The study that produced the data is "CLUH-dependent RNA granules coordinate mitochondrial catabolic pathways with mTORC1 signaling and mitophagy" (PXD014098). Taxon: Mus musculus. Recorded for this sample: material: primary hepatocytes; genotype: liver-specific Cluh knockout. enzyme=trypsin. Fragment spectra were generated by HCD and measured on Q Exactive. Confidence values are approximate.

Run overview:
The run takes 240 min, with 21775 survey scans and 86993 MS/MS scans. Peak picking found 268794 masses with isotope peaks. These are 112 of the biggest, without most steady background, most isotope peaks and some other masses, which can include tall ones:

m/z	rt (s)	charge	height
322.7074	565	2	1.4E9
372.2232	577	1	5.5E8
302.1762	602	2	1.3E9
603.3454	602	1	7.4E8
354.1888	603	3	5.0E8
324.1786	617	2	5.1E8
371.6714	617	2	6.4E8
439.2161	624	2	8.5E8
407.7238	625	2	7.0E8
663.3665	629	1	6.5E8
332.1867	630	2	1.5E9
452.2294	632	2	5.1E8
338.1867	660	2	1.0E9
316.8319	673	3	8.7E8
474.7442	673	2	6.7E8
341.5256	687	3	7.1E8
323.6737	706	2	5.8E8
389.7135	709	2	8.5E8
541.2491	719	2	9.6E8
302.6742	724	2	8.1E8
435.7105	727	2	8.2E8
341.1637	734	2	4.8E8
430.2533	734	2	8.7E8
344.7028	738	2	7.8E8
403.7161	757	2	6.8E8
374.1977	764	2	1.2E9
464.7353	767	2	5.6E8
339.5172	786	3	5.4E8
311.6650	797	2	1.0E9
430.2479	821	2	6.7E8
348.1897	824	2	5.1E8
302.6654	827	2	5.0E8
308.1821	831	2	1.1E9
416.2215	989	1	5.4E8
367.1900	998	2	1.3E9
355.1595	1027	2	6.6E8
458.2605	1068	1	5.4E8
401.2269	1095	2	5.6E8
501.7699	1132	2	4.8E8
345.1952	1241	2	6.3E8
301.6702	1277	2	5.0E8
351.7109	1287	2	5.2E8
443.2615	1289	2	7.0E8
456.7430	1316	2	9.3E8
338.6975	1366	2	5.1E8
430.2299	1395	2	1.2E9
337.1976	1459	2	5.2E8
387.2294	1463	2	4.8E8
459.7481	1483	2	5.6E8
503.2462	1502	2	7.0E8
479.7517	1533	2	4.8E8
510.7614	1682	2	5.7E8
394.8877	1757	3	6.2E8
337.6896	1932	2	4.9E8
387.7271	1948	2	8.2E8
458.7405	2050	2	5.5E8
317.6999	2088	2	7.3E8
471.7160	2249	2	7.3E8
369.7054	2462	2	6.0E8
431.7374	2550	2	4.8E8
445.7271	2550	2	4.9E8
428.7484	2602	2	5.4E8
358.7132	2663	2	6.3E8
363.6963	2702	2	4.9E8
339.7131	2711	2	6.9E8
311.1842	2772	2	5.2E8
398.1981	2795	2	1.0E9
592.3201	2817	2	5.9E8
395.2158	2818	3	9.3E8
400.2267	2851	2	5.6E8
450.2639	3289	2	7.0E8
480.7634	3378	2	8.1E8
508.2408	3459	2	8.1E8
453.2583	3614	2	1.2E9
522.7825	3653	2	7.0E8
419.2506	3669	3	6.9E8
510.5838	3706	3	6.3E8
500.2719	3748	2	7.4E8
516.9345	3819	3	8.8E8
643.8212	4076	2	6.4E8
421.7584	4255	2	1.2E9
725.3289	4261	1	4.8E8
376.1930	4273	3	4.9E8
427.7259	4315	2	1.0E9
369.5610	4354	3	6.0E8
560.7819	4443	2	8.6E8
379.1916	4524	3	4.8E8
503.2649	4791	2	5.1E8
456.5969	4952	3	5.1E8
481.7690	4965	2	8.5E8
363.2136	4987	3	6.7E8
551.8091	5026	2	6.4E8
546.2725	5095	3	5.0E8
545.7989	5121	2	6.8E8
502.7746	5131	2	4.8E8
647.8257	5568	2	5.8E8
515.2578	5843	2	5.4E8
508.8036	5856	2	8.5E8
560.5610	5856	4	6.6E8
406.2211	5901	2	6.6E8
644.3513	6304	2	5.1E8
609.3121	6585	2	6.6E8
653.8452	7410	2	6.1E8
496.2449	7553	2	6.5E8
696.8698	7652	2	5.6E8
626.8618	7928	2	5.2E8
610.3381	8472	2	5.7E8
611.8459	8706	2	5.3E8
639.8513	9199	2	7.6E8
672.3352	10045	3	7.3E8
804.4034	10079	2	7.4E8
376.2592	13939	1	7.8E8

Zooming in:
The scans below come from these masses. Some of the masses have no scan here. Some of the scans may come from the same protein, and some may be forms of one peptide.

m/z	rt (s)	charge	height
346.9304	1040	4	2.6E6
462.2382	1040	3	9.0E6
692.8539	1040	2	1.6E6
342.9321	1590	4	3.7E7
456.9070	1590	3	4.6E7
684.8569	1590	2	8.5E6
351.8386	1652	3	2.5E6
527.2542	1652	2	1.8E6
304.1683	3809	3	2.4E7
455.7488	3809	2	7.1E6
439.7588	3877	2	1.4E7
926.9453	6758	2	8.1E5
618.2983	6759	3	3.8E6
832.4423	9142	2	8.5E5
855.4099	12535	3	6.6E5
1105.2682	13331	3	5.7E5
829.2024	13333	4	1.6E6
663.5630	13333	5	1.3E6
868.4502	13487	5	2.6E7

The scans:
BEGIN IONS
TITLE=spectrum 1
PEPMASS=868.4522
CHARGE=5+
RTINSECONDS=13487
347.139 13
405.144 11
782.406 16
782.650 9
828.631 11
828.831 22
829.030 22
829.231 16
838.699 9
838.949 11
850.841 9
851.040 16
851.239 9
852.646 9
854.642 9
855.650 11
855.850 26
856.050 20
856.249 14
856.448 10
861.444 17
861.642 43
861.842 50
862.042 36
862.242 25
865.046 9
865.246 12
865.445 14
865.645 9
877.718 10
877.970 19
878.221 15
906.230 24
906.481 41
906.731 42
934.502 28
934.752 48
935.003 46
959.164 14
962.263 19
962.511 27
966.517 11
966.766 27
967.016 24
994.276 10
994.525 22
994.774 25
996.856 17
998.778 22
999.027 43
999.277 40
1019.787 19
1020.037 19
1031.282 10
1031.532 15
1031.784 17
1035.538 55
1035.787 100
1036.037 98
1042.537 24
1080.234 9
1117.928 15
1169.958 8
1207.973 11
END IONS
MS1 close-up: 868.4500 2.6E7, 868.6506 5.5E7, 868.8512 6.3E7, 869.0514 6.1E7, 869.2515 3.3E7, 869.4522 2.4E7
Labelled peaks: none
Matches: not identified

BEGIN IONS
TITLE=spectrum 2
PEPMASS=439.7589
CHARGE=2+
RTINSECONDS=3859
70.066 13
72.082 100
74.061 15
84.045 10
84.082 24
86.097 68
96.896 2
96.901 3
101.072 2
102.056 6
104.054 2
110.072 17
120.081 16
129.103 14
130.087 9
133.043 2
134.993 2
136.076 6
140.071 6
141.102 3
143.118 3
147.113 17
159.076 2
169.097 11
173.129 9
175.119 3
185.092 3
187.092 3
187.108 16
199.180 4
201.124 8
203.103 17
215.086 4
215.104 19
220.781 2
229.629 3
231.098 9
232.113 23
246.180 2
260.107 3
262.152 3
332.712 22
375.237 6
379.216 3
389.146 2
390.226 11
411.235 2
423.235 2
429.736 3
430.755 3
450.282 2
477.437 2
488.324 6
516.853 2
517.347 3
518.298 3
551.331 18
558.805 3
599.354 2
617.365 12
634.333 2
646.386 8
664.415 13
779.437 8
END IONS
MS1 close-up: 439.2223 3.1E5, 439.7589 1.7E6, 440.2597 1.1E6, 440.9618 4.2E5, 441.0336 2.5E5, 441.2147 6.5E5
Labelled peaks: y1 +K 147.113 | y3 +RF 450.282 | y4 +T 551.331 | y5 +L 664.415 | y5 2+ 332.712 | y6 +D 779.437 | y6 2+ 390.226 | b2 +VD 215.104 | y1-H2O 129.103 | y1-NH3 130.087 | a2 187.108 | parent-H2O 2+ 430.755 | imm. V 72.082 | imm. T 74.061 | imm. K-NH3 84.082 | imm. L/I 86.097 | imm. F 120.081
Matches:
  VDLTRFK, 95%

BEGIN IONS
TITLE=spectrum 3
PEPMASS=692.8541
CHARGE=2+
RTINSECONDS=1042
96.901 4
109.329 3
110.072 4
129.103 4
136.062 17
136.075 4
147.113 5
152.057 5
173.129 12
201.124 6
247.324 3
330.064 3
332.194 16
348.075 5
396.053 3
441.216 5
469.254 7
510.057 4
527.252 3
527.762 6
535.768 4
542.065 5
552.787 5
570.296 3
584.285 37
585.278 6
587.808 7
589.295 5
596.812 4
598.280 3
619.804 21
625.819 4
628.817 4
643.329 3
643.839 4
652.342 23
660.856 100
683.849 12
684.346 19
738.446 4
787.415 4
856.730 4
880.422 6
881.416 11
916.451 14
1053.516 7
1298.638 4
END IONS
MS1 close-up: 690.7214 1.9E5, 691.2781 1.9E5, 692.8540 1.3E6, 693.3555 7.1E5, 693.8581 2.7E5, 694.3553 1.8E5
Labelled peaks: y1 +K 147.113 | y3 +NA 332.194 | y4 +H 469.254 | b6 787.415 | b7 +E 916.451 | b8 +H 1053.516 | b9 2+ +N 584.285 | b10 2+ +A 619.804 | y1-H2O 129.103 | y2-NH3 201.124 | parent-CH4SO 2+ 660.856 | parent-H2O 2+ 683.849 | parent-NH3 2+ 684.346 | imm. H 110.072
Matches:
  M[Oxidation]LQRIEEHNAK, 98%

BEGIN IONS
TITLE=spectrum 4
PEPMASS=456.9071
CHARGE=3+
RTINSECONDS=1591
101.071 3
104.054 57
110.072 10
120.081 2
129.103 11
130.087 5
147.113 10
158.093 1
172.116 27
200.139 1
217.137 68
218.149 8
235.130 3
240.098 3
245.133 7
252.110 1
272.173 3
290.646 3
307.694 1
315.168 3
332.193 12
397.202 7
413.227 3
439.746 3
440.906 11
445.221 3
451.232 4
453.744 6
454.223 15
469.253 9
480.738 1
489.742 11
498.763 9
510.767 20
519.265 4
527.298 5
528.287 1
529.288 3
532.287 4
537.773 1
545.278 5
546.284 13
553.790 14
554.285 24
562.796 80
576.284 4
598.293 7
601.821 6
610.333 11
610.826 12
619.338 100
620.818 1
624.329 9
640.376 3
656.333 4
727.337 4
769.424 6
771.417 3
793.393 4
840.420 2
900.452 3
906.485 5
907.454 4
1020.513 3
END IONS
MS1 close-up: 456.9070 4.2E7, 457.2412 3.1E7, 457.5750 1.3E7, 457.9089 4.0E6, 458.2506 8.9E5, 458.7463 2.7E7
Against scan 3, this peptide measures about 15.99 Da lighter. The peaks in common include that scan's y1, y3 and y4. Shifted by that mass, divided by the ion's charge: scan 3's b6 to 771.417, b7 to 900.452, b9 2+ to 576.284.
Labelled peaks: y1 +K 147.113 | y2 +A 218.149 | y3 +N 332.193 | y4 +H 469.253 | y4 2+ 235.130 | y5 +E 598.293 | y6 +E 727.337 | y7 +I 840.420 | y8 2+ +R 498.763 | y9 2+ +Q 562.796 | y10 2+ +L 619.338 | y10 3+ 413.227 | b2 +ML 245.133 | b4 +QR 529.288 | b6 +IE 771.417 | b7 +E 900.452 | b8 2+ +H 519.265 | b9 2+ +N 576.284 | y1-H2O 129.103 | y1-NH3 130.087 | y2-H2O 200.139 | y3-NH3 315.168 | y5-H2O 2+ 290.646 | y9-H2O 2+ 553.790 | y9-NH3 2+ 554.285 | y10-H2O 2+ 610.333 | y10-NH3 2+ 610.826 | a2 217.137 | parent-NH3 3+ 451.232 | int. HN 252.110 | int. QRIE 527.298 | imm. Q 101.071 | imm. M 104.054 | imm. H 110.072
Matches:
  MLQRIEEHNAK, 99%

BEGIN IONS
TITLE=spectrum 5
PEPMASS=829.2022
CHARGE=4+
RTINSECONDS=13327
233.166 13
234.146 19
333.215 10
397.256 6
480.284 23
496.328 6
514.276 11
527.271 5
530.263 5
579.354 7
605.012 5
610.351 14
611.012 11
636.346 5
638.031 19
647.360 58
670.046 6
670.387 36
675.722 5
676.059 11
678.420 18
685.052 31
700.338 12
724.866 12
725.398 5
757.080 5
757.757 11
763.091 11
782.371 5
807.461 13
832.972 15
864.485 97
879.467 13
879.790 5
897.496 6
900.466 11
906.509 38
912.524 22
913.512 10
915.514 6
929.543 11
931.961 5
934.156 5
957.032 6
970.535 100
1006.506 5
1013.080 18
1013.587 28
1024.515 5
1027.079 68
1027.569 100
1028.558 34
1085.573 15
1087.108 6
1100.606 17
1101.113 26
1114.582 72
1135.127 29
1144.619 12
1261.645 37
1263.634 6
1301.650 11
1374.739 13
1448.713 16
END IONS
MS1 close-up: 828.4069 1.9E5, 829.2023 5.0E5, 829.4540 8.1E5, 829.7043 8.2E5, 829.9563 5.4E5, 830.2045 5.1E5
Labelled peaks: y2 +SK 234.146 | y3 +V 333.215 | y4 +F 480.284 | y5 +V 579.354 | y6 +V 678.420 | y7 +E 807.461 | y8 +G 864.485 | y9 2+ +Y 514.276 | y10 +S 1114.582 | y11 +F 1261.645 | y12 +L 1374.739 | b6 670.387 | b8 +IE 912.524 | b14 2+ 832.972 | b15 2+ +F 906.509 | b16 2+ +Q 970.535 | b16 3+ 647.360 | b17 2+ +L 1027.079 | b17 3+ 685.052 | b18 2+ +F 1100.606 | b19 3+ +S 763.091 | b22 3+ +YGE 879.467 | b26 3+ 1027.569 | b15-H2O 2+ 897.496 | b19-H2O 2+ 1135.127 | b18 2+ iso1 1101.113
Matches:
  VRVSVEIEKPREELFQLFSYGEVVFVSK, 99%

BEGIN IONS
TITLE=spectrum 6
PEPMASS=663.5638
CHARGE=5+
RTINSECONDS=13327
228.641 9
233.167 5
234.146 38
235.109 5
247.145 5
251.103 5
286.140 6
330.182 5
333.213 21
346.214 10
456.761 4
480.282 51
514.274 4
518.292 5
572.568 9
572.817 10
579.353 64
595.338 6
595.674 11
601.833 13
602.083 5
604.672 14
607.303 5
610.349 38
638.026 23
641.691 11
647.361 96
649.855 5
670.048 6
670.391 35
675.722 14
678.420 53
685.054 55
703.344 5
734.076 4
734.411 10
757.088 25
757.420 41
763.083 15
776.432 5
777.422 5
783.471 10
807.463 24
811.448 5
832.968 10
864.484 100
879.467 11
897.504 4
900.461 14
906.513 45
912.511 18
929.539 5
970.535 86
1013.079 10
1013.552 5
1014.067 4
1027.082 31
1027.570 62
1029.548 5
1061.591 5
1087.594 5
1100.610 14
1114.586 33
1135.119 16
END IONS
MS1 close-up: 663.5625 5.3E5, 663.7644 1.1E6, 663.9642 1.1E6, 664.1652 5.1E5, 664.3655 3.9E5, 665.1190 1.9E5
Same neutral mass as scan 5, in a different charge state and at about the same time. Recurring here: scan 5's y3, y4, y5, y6, y7, y8, y9 2+ and y10.
Labelled peaks: y2 +SK 234.146 | y3 +V 333.213 | y4 +F 480.282 | y5 +V 579.353 | y6 +V 678.420 | y7 +E 807.463 | y8 +G 864.484 | y9 2+ +Y 514.274 | y10 +S 1114.586 | b6 670.391 | b7 +I 783.471 | b8 +E 912.511 | b8 2+ 456.761 | b13 2+ 776.432 | b14 2+ +L 832.968 | b15 2+ +F 906.513 | b15 3+ 604.672 | b16 2+ +Q 970.535 | b16 3+ 647.361 | b17 2+ +L 1027.082 | b17 3+ 685.054 | b18 2+ +F 1100.610 | b18 3+ 734.076 | b19 3+ +S 763.083 | b22 3+ +YGE 879.467 | b26 3+ 1027.570 | b15-H2O 2+ 897.504 | b19-H2O 2+ 1135.119 | int. FS 235.109 | int. VF 247.145 | int. SY 251.103 | int. GEV 286.140 | int. VVF 346.214 | b18 3+ iso1 734.411
Matches:
  VRVSVEIEKPREELFQLFSYGEVVFVSK, 99%

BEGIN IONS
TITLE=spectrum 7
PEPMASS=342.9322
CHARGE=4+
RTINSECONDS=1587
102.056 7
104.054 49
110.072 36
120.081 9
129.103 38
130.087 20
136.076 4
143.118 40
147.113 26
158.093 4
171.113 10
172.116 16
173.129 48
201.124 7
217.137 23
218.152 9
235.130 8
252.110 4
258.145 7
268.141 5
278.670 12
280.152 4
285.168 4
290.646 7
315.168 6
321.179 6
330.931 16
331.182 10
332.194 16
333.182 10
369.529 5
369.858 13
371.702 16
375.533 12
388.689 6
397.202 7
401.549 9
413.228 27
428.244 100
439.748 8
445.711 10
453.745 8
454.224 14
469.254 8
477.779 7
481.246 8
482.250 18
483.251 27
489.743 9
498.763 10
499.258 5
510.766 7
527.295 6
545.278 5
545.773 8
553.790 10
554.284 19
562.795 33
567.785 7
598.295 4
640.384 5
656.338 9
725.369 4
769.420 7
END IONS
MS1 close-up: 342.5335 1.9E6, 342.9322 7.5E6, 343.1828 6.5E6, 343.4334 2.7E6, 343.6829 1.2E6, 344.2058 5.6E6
Same neutral mass as scan 4, at another charge and at about the same time. The peaks in common include that scan's y2, y3, y4, y4 2+, y5, y8 2+, y9 2+ and y10 3+.
Labelled peaks: y1 +K 147.113 | y2 +A 218.152 | y3 +N 332.194 | y4 +H 469.254 | y4 2+ 235.130 | y5 +E 598.295 | y8 2+ +RIE 498.763 | y9 2+ +Q 562.795 | y9 3+ 375.533 | y10 3+ +L 413.228 | y1-H2O 129.103 | y1-NH3 130.087 | y2-NH3 201.124 | y3-NH3 315.168 | y5-H2O 2+ 290.646 | y9-H2O 2+ 553.790 | y9-NH3 2+ 554.284 | a2 217.137 | int. QRIE 527.295 | imm. E 102.056 | imm. M 104.054 | imm. H 110.072
Matches:
  MLQRIEEHNAK, 99%

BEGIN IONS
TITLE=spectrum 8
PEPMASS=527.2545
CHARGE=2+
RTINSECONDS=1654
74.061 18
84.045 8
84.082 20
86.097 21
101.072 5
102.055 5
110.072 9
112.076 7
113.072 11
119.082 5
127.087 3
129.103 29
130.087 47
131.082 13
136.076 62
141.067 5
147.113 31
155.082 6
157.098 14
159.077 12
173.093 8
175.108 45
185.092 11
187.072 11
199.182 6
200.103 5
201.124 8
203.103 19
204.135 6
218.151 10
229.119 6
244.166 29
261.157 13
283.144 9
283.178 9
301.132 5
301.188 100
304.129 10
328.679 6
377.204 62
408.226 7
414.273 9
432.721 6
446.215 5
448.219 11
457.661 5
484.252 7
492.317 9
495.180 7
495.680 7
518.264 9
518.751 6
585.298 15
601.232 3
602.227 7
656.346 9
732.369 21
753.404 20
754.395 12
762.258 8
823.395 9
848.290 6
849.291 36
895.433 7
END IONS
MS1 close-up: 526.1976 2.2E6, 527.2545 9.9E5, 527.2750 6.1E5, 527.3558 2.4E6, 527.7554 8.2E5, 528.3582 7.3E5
Labelled peaks: y1 +K 147.113 | y2 +A 218.151 | y4 +HE 484.252 | y5 +T 585.298 | y6 +F 732.369 | y7 +Y 895.433 | y7 2+ 448.219 | b2 +GT 159.077 | y1-H2O 129.103 | y1-NH3 130.087 | y2-NH3 201.124 | b2-H2O 141.067 | b3-H2O 304.129 | a2 131.082 | imm. T 74.061 | imm. E-H2O 84.045 | imm. K-NH3 84.082 | imm. E 102.055 | imm. H 110.072 | imm. Y 136.076
Matches:
  GTYFTHEAK, 99%

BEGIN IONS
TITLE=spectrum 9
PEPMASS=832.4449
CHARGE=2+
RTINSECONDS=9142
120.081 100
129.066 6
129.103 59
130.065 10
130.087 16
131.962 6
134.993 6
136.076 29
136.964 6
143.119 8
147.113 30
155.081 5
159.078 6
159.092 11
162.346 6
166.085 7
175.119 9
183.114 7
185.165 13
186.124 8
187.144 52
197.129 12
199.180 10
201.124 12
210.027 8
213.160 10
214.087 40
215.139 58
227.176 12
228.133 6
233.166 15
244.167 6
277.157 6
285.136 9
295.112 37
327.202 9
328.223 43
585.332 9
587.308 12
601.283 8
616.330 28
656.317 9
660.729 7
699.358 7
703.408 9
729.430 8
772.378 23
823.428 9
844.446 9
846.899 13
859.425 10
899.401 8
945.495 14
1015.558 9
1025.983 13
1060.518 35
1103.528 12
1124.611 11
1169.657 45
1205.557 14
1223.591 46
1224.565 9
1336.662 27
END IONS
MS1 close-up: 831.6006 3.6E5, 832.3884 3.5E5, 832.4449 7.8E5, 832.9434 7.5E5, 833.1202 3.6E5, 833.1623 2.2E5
Labelled peaks: y1 +K 147.113 | y6 616.330 | y8 +N[Deamidated]L 844.446 | y9 +T 945.495 | y10 +D 1060.518 | y11 +Y 1223.591 | y12 +L 1336.662 | b2 +TI 215.139 | b3 +I 328.223 | y1-H2O 129.103 | y1-NH3 130.087 | y2-NH3 201.124 | y11-H2O 1205.557 | b2-H2O 197.129 | a2 187.144 | parent-H2O 2+ 823.428 | imm. Y 136.076
Matches:
  TIILYDTN[Deamidated]LPDVSAK, 95%

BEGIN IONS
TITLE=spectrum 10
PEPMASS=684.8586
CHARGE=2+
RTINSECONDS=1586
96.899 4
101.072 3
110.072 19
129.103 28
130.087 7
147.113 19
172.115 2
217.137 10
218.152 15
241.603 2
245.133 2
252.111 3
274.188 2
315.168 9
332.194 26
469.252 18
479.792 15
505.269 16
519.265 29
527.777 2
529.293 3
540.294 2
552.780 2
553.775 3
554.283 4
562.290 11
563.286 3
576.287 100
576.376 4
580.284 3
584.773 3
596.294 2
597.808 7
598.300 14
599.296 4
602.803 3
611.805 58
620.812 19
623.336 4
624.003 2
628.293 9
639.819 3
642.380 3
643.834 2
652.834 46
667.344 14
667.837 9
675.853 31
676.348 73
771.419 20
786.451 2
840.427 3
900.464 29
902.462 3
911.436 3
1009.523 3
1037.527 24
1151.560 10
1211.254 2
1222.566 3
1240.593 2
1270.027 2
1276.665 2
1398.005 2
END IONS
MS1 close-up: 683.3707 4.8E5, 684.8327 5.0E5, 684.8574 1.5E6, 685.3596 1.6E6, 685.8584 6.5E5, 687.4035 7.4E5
The same neutral mass as scan 7, at another charge and at about the same time. Recurring here: scan 7's y1, y2, y3, y4 and y5.
Labelled peaks: y1 +K 147.113 | y2 +A 218.152 | y3 +N 332.194 | y4 +H 469.252 | y5 +E 598.300 | y7 +IE 840.427 | b2 +ML 245.133 | b4 +QR 529.293 | b5 +I 642.380 | b6 +E 771.419 | b7 +E 900.464 | b8 +H 1037.527 | b8 2+ 519.265 | b9 +N 1151.560 | b9 2+ 576.287 | b10 2+ +A 611.805 | y1-H2O 129.103 | y1-NH3 130.087 | y3-NH3 315.168 | y5-H2O 580.284 | y9-NH3 2+ 554.283 | b10-H2O 2+ 602.803 | a2 217.137 | a8 1009.523 | parent-H2O 2+ 675.853 | parent-NH3 2+ 676.348 | int. HN 252.111 | imm. Q 101.072 | imm. H 110.072
Matches:
  MLQRIEEHNAK, 99%

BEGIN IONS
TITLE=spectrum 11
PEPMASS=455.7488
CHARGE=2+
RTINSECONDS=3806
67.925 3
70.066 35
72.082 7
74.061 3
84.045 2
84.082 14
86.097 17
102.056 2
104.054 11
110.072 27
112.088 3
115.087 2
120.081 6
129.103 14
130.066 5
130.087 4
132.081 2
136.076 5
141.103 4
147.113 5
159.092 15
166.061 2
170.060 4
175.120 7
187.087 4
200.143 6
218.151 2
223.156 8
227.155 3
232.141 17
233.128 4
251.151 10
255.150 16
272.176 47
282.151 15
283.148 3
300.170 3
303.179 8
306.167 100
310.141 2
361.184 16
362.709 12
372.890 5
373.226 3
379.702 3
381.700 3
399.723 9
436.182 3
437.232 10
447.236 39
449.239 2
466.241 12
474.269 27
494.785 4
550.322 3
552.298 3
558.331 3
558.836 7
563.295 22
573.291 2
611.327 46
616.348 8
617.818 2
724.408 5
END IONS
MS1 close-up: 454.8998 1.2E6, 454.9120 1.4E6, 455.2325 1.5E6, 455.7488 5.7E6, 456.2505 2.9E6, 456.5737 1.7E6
Labelled peaks: y1 +R 175.120 | y2 +G 232.141 | y3 +E 361.184 | y4 +I 474.269 | y5 +H 611.327 | y5 2+ 306.167 | y6 +I 724.408 | y6 2+ 362.709 | b2 +WI 300.170 | b3 +H 437.232 | a2 272.176 | parent-NH3 2+ 447.236 | int. IH-CO 223.156 | int. IH 251.151 | imm. E-H2O 84.045 | imm. L/I 86.097 | imm. E 102.056 | imm. H 110.072 | imm. R-NH3 112.088 | imm. W 159.092
Matches:
  WIHIEGR, 99%
Likely also present: KFPPDGSAPYGAR (3+, m/z 454.90): y3 303.179 | b3 373.226 | y4 466.241 | y5 563.295

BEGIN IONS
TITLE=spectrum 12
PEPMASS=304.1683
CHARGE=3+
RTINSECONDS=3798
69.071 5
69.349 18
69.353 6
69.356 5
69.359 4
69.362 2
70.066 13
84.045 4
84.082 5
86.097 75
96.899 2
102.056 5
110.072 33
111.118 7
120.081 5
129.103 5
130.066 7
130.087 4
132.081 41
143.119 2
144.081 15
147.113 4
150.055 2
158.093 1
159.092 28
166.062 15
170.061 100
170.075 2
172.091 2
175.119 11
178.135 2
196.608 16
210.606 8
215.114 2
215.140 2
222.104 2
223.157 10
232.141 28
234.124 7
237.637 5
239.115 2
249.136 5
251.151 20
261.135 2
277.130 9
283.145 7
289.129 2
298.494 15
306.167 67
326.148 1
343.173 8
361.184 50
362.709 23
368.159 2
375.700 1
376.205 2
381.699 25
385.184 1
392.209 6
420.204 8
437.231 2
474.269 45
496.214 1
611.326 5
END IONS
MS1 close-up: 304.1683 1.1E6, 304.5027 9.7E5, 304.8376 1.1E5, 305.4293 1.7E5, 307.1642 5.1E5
Same neutral mass as scan 11, at another charge and at about the same time. Shared peaks include scan 11's b3, y1, y2, y3, y4, y5, y5 2+ and y6 2+.
Labelled peaks: y1 +R 175.119 | y2 +G 232.141 | y3 +E 361.184 | y4 +I 474.269 | y4 2+ 237.637 | y5 +H 611.326 | y5 2+ 306.167 | y6 2+ +I 362.709 | b3 +WIH 437.231 | y1-NH3 158.093 | y2-NH3 215.114 | y3-H2O 343.173 | y3-H2O 2+ 172.091 | parent-NH3 3+ 298.494 | int. IH-CO 223.157 | int. IH 251.151 | imm. E-H2O 84.045 | imm. L/I 86.097 | imm. E 102.056 | imm. H 110.072 | imm. W 159.092
Matches:
  WIHIEGR, 99%

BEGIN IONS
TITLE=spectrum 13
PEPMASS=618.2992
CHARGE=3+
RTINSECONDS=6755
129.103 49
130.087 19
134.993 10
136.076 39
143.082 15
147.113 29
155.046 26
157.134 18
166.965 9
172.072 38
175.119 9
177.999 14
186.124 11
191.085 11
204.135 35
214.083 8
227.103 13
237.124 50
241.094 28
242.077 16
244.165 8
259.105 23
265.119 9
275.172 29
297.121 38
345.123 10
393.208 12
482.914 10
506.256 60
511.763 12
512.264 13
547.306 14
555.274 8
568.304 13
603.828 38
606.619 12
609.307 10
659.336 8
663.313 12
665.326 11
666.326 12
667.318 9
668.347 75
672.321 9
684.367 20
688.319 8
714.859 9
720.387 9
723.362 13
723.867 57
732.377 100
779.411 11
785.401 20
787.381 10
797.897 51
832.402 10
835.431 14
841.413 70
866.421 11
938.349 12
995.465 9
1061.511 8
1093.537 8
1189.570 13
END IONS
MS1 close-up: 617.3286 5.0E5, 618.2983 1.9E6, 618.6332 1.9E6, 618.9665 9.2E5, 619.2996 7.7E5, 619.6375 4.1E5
Labelled peaks: y1 +K 147.113 | y2 +G 204.135 | y3 +A 275.172 | y8 866.421 | y9 2+ +R 511.763 | y10 2+ +L 568.304 | y11 2+ +A 603.828 | y12 2+ +E 668.347 | y13 2+ +Q 732.377 | y14 2+ +M 797.897 | y15 2+ +S 841.413 | b2 +GN 172.072 | b3 +S 259.105 | y1-H2O 129.103 | y1-NH3 130.087 | y2-H2O 186.124 | y12-H2O 2+ 659.336 | y13-NH3 2+ 723.867 | y15-H2O 2+ 832.402 | b2-NH3 155.046 | b3-H2O 241.094 | b3-NH3 242.077 | y9 2+ iso1 512.264
Matches:
  GNSMQEALRFGC[Carbamidomethyl]QVAGK, 99%

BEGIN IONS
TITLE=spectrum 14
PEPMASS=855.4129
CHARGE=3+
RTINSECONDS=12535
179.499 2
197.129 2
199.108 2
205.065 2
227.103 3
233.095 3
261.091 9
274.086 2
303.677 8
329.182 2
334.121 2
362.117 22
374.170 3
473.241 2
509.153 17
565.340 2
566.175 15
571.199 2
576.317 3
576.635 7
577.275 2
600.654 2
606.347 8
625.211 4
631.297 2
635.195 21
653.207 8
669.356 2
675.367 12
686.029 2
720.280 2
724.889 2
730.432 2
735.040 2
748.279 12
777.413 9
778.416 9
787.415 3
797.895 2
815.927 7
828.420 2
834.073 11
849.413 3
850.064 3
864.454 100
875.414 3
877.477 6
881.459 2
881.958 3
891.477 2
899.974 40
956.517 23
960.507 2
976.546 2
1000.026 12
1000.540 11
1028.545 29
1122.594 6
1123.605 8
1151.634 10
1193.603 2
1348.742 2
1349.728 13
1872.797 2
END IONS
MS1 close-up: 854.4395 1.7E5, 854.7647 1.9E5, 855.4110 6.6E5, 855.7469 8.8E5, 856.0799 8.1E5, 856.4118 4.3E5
Labelled peaks: y4 606.347 | y4 2+ 303.677 | y7 +VAD 891.477 | y9 +FL 1151.634 | y9 2+ 576.317 | y11 2+ +AD 669.356 | y13 2+ +HV 787.415 | y14 2+ +G 815.927 | y15 2+ +P 864.454 | y16 2+ +A 899.974 | y17 2+ +L 956.517 | y18 2+ +S 1000.026 | y19 2+ +G 1028.545 | y20 3+ +M[Oxidation] 735.040 | b3 +C[Pyro-carbamidomethyl]AF 362.117 | b4 +M[Oxidation] 509.153 | b5 +G 566.175 | b6 +S 653.207 | y13-H2O 2+ 778.416 | b6-H2O 635.195 | b7-H2O 748.279 | a3 334.121 | a6 625.211 | parent-H2O 3+ 849.413 | int. M[Oxidation]G 205.065 | int. GSLA 329.182 | int. PGHVAD 577.275
Matches:
  C[Pyro-carbamidomethyl]AFM[Oxidation]GSLAPGHVADFLVADFRQR, 70%

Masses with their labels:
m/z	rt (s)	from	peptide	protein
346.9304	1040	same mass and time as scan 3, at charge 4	M[Oxidation]LQRIEEHNAK	Khk
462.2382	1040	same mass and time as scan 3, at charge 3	M[Oxidation]LQRIEEHNAK	Khk
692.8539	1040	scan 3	M[Oxidation]LQRIEEHNAK	Khk
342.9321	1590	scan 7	MLQRIEEHNAK	Khk
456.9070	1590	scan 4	MLQRIEEHNAK	Khk
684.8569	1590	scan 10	MLQRIEEHNAK	Khk
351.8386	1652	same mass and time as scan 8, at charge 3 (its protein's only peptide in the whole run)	GTYFTHEAK	Cadm1 (rests on one peptide)
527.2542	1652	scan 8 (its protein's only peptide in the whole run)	GTYFTHEAK	Cadm1 (rests on one peptide)
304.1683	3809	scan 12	WIHIEGR	Khk
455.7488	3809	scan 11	WIHIEGR	Khk
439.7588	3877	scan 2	VDLTRFK	Khk
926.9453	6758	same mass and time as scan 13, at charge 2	GNSMQEALRFGC[Carbamidomethyl]QVAGK	Khk
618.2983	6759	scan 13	GNSMQEALRFGC[Carbamidomethyl]QVAGK	Khk
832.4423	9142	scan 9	TIILYDTN[Deamidated]LPDVSAK	Khk
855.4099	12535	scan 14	C[Pyro-carbamidomethyl]AFM[Oxidation]GSLAPGHVADFLVADFRQR (uncertain)	Khk, if the peptide is right
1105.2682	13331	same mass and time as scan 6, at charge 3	VRVSVEIEKPREELFQLFSYGEVVFVSK	Khk
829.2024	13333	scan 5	VRVSVEIEKPREELFQLFSYGEVVFVSK	Khk
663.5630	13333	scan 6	VRVSVEIEKPREELFQLFSYGEVVFVSK	Khk
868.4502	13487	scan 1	no label	-

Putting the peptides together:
- Scans 2, 3, 4, 5, 6, 7, 9, 10, 11, 12 and 13: 6 peptides of Ketohexokinase (Khk, P97328). These scans cover residues 109-123, 128-141, 149-159, 166-193 and 271-287 of its 298 residues. Scan 14 may belong here too.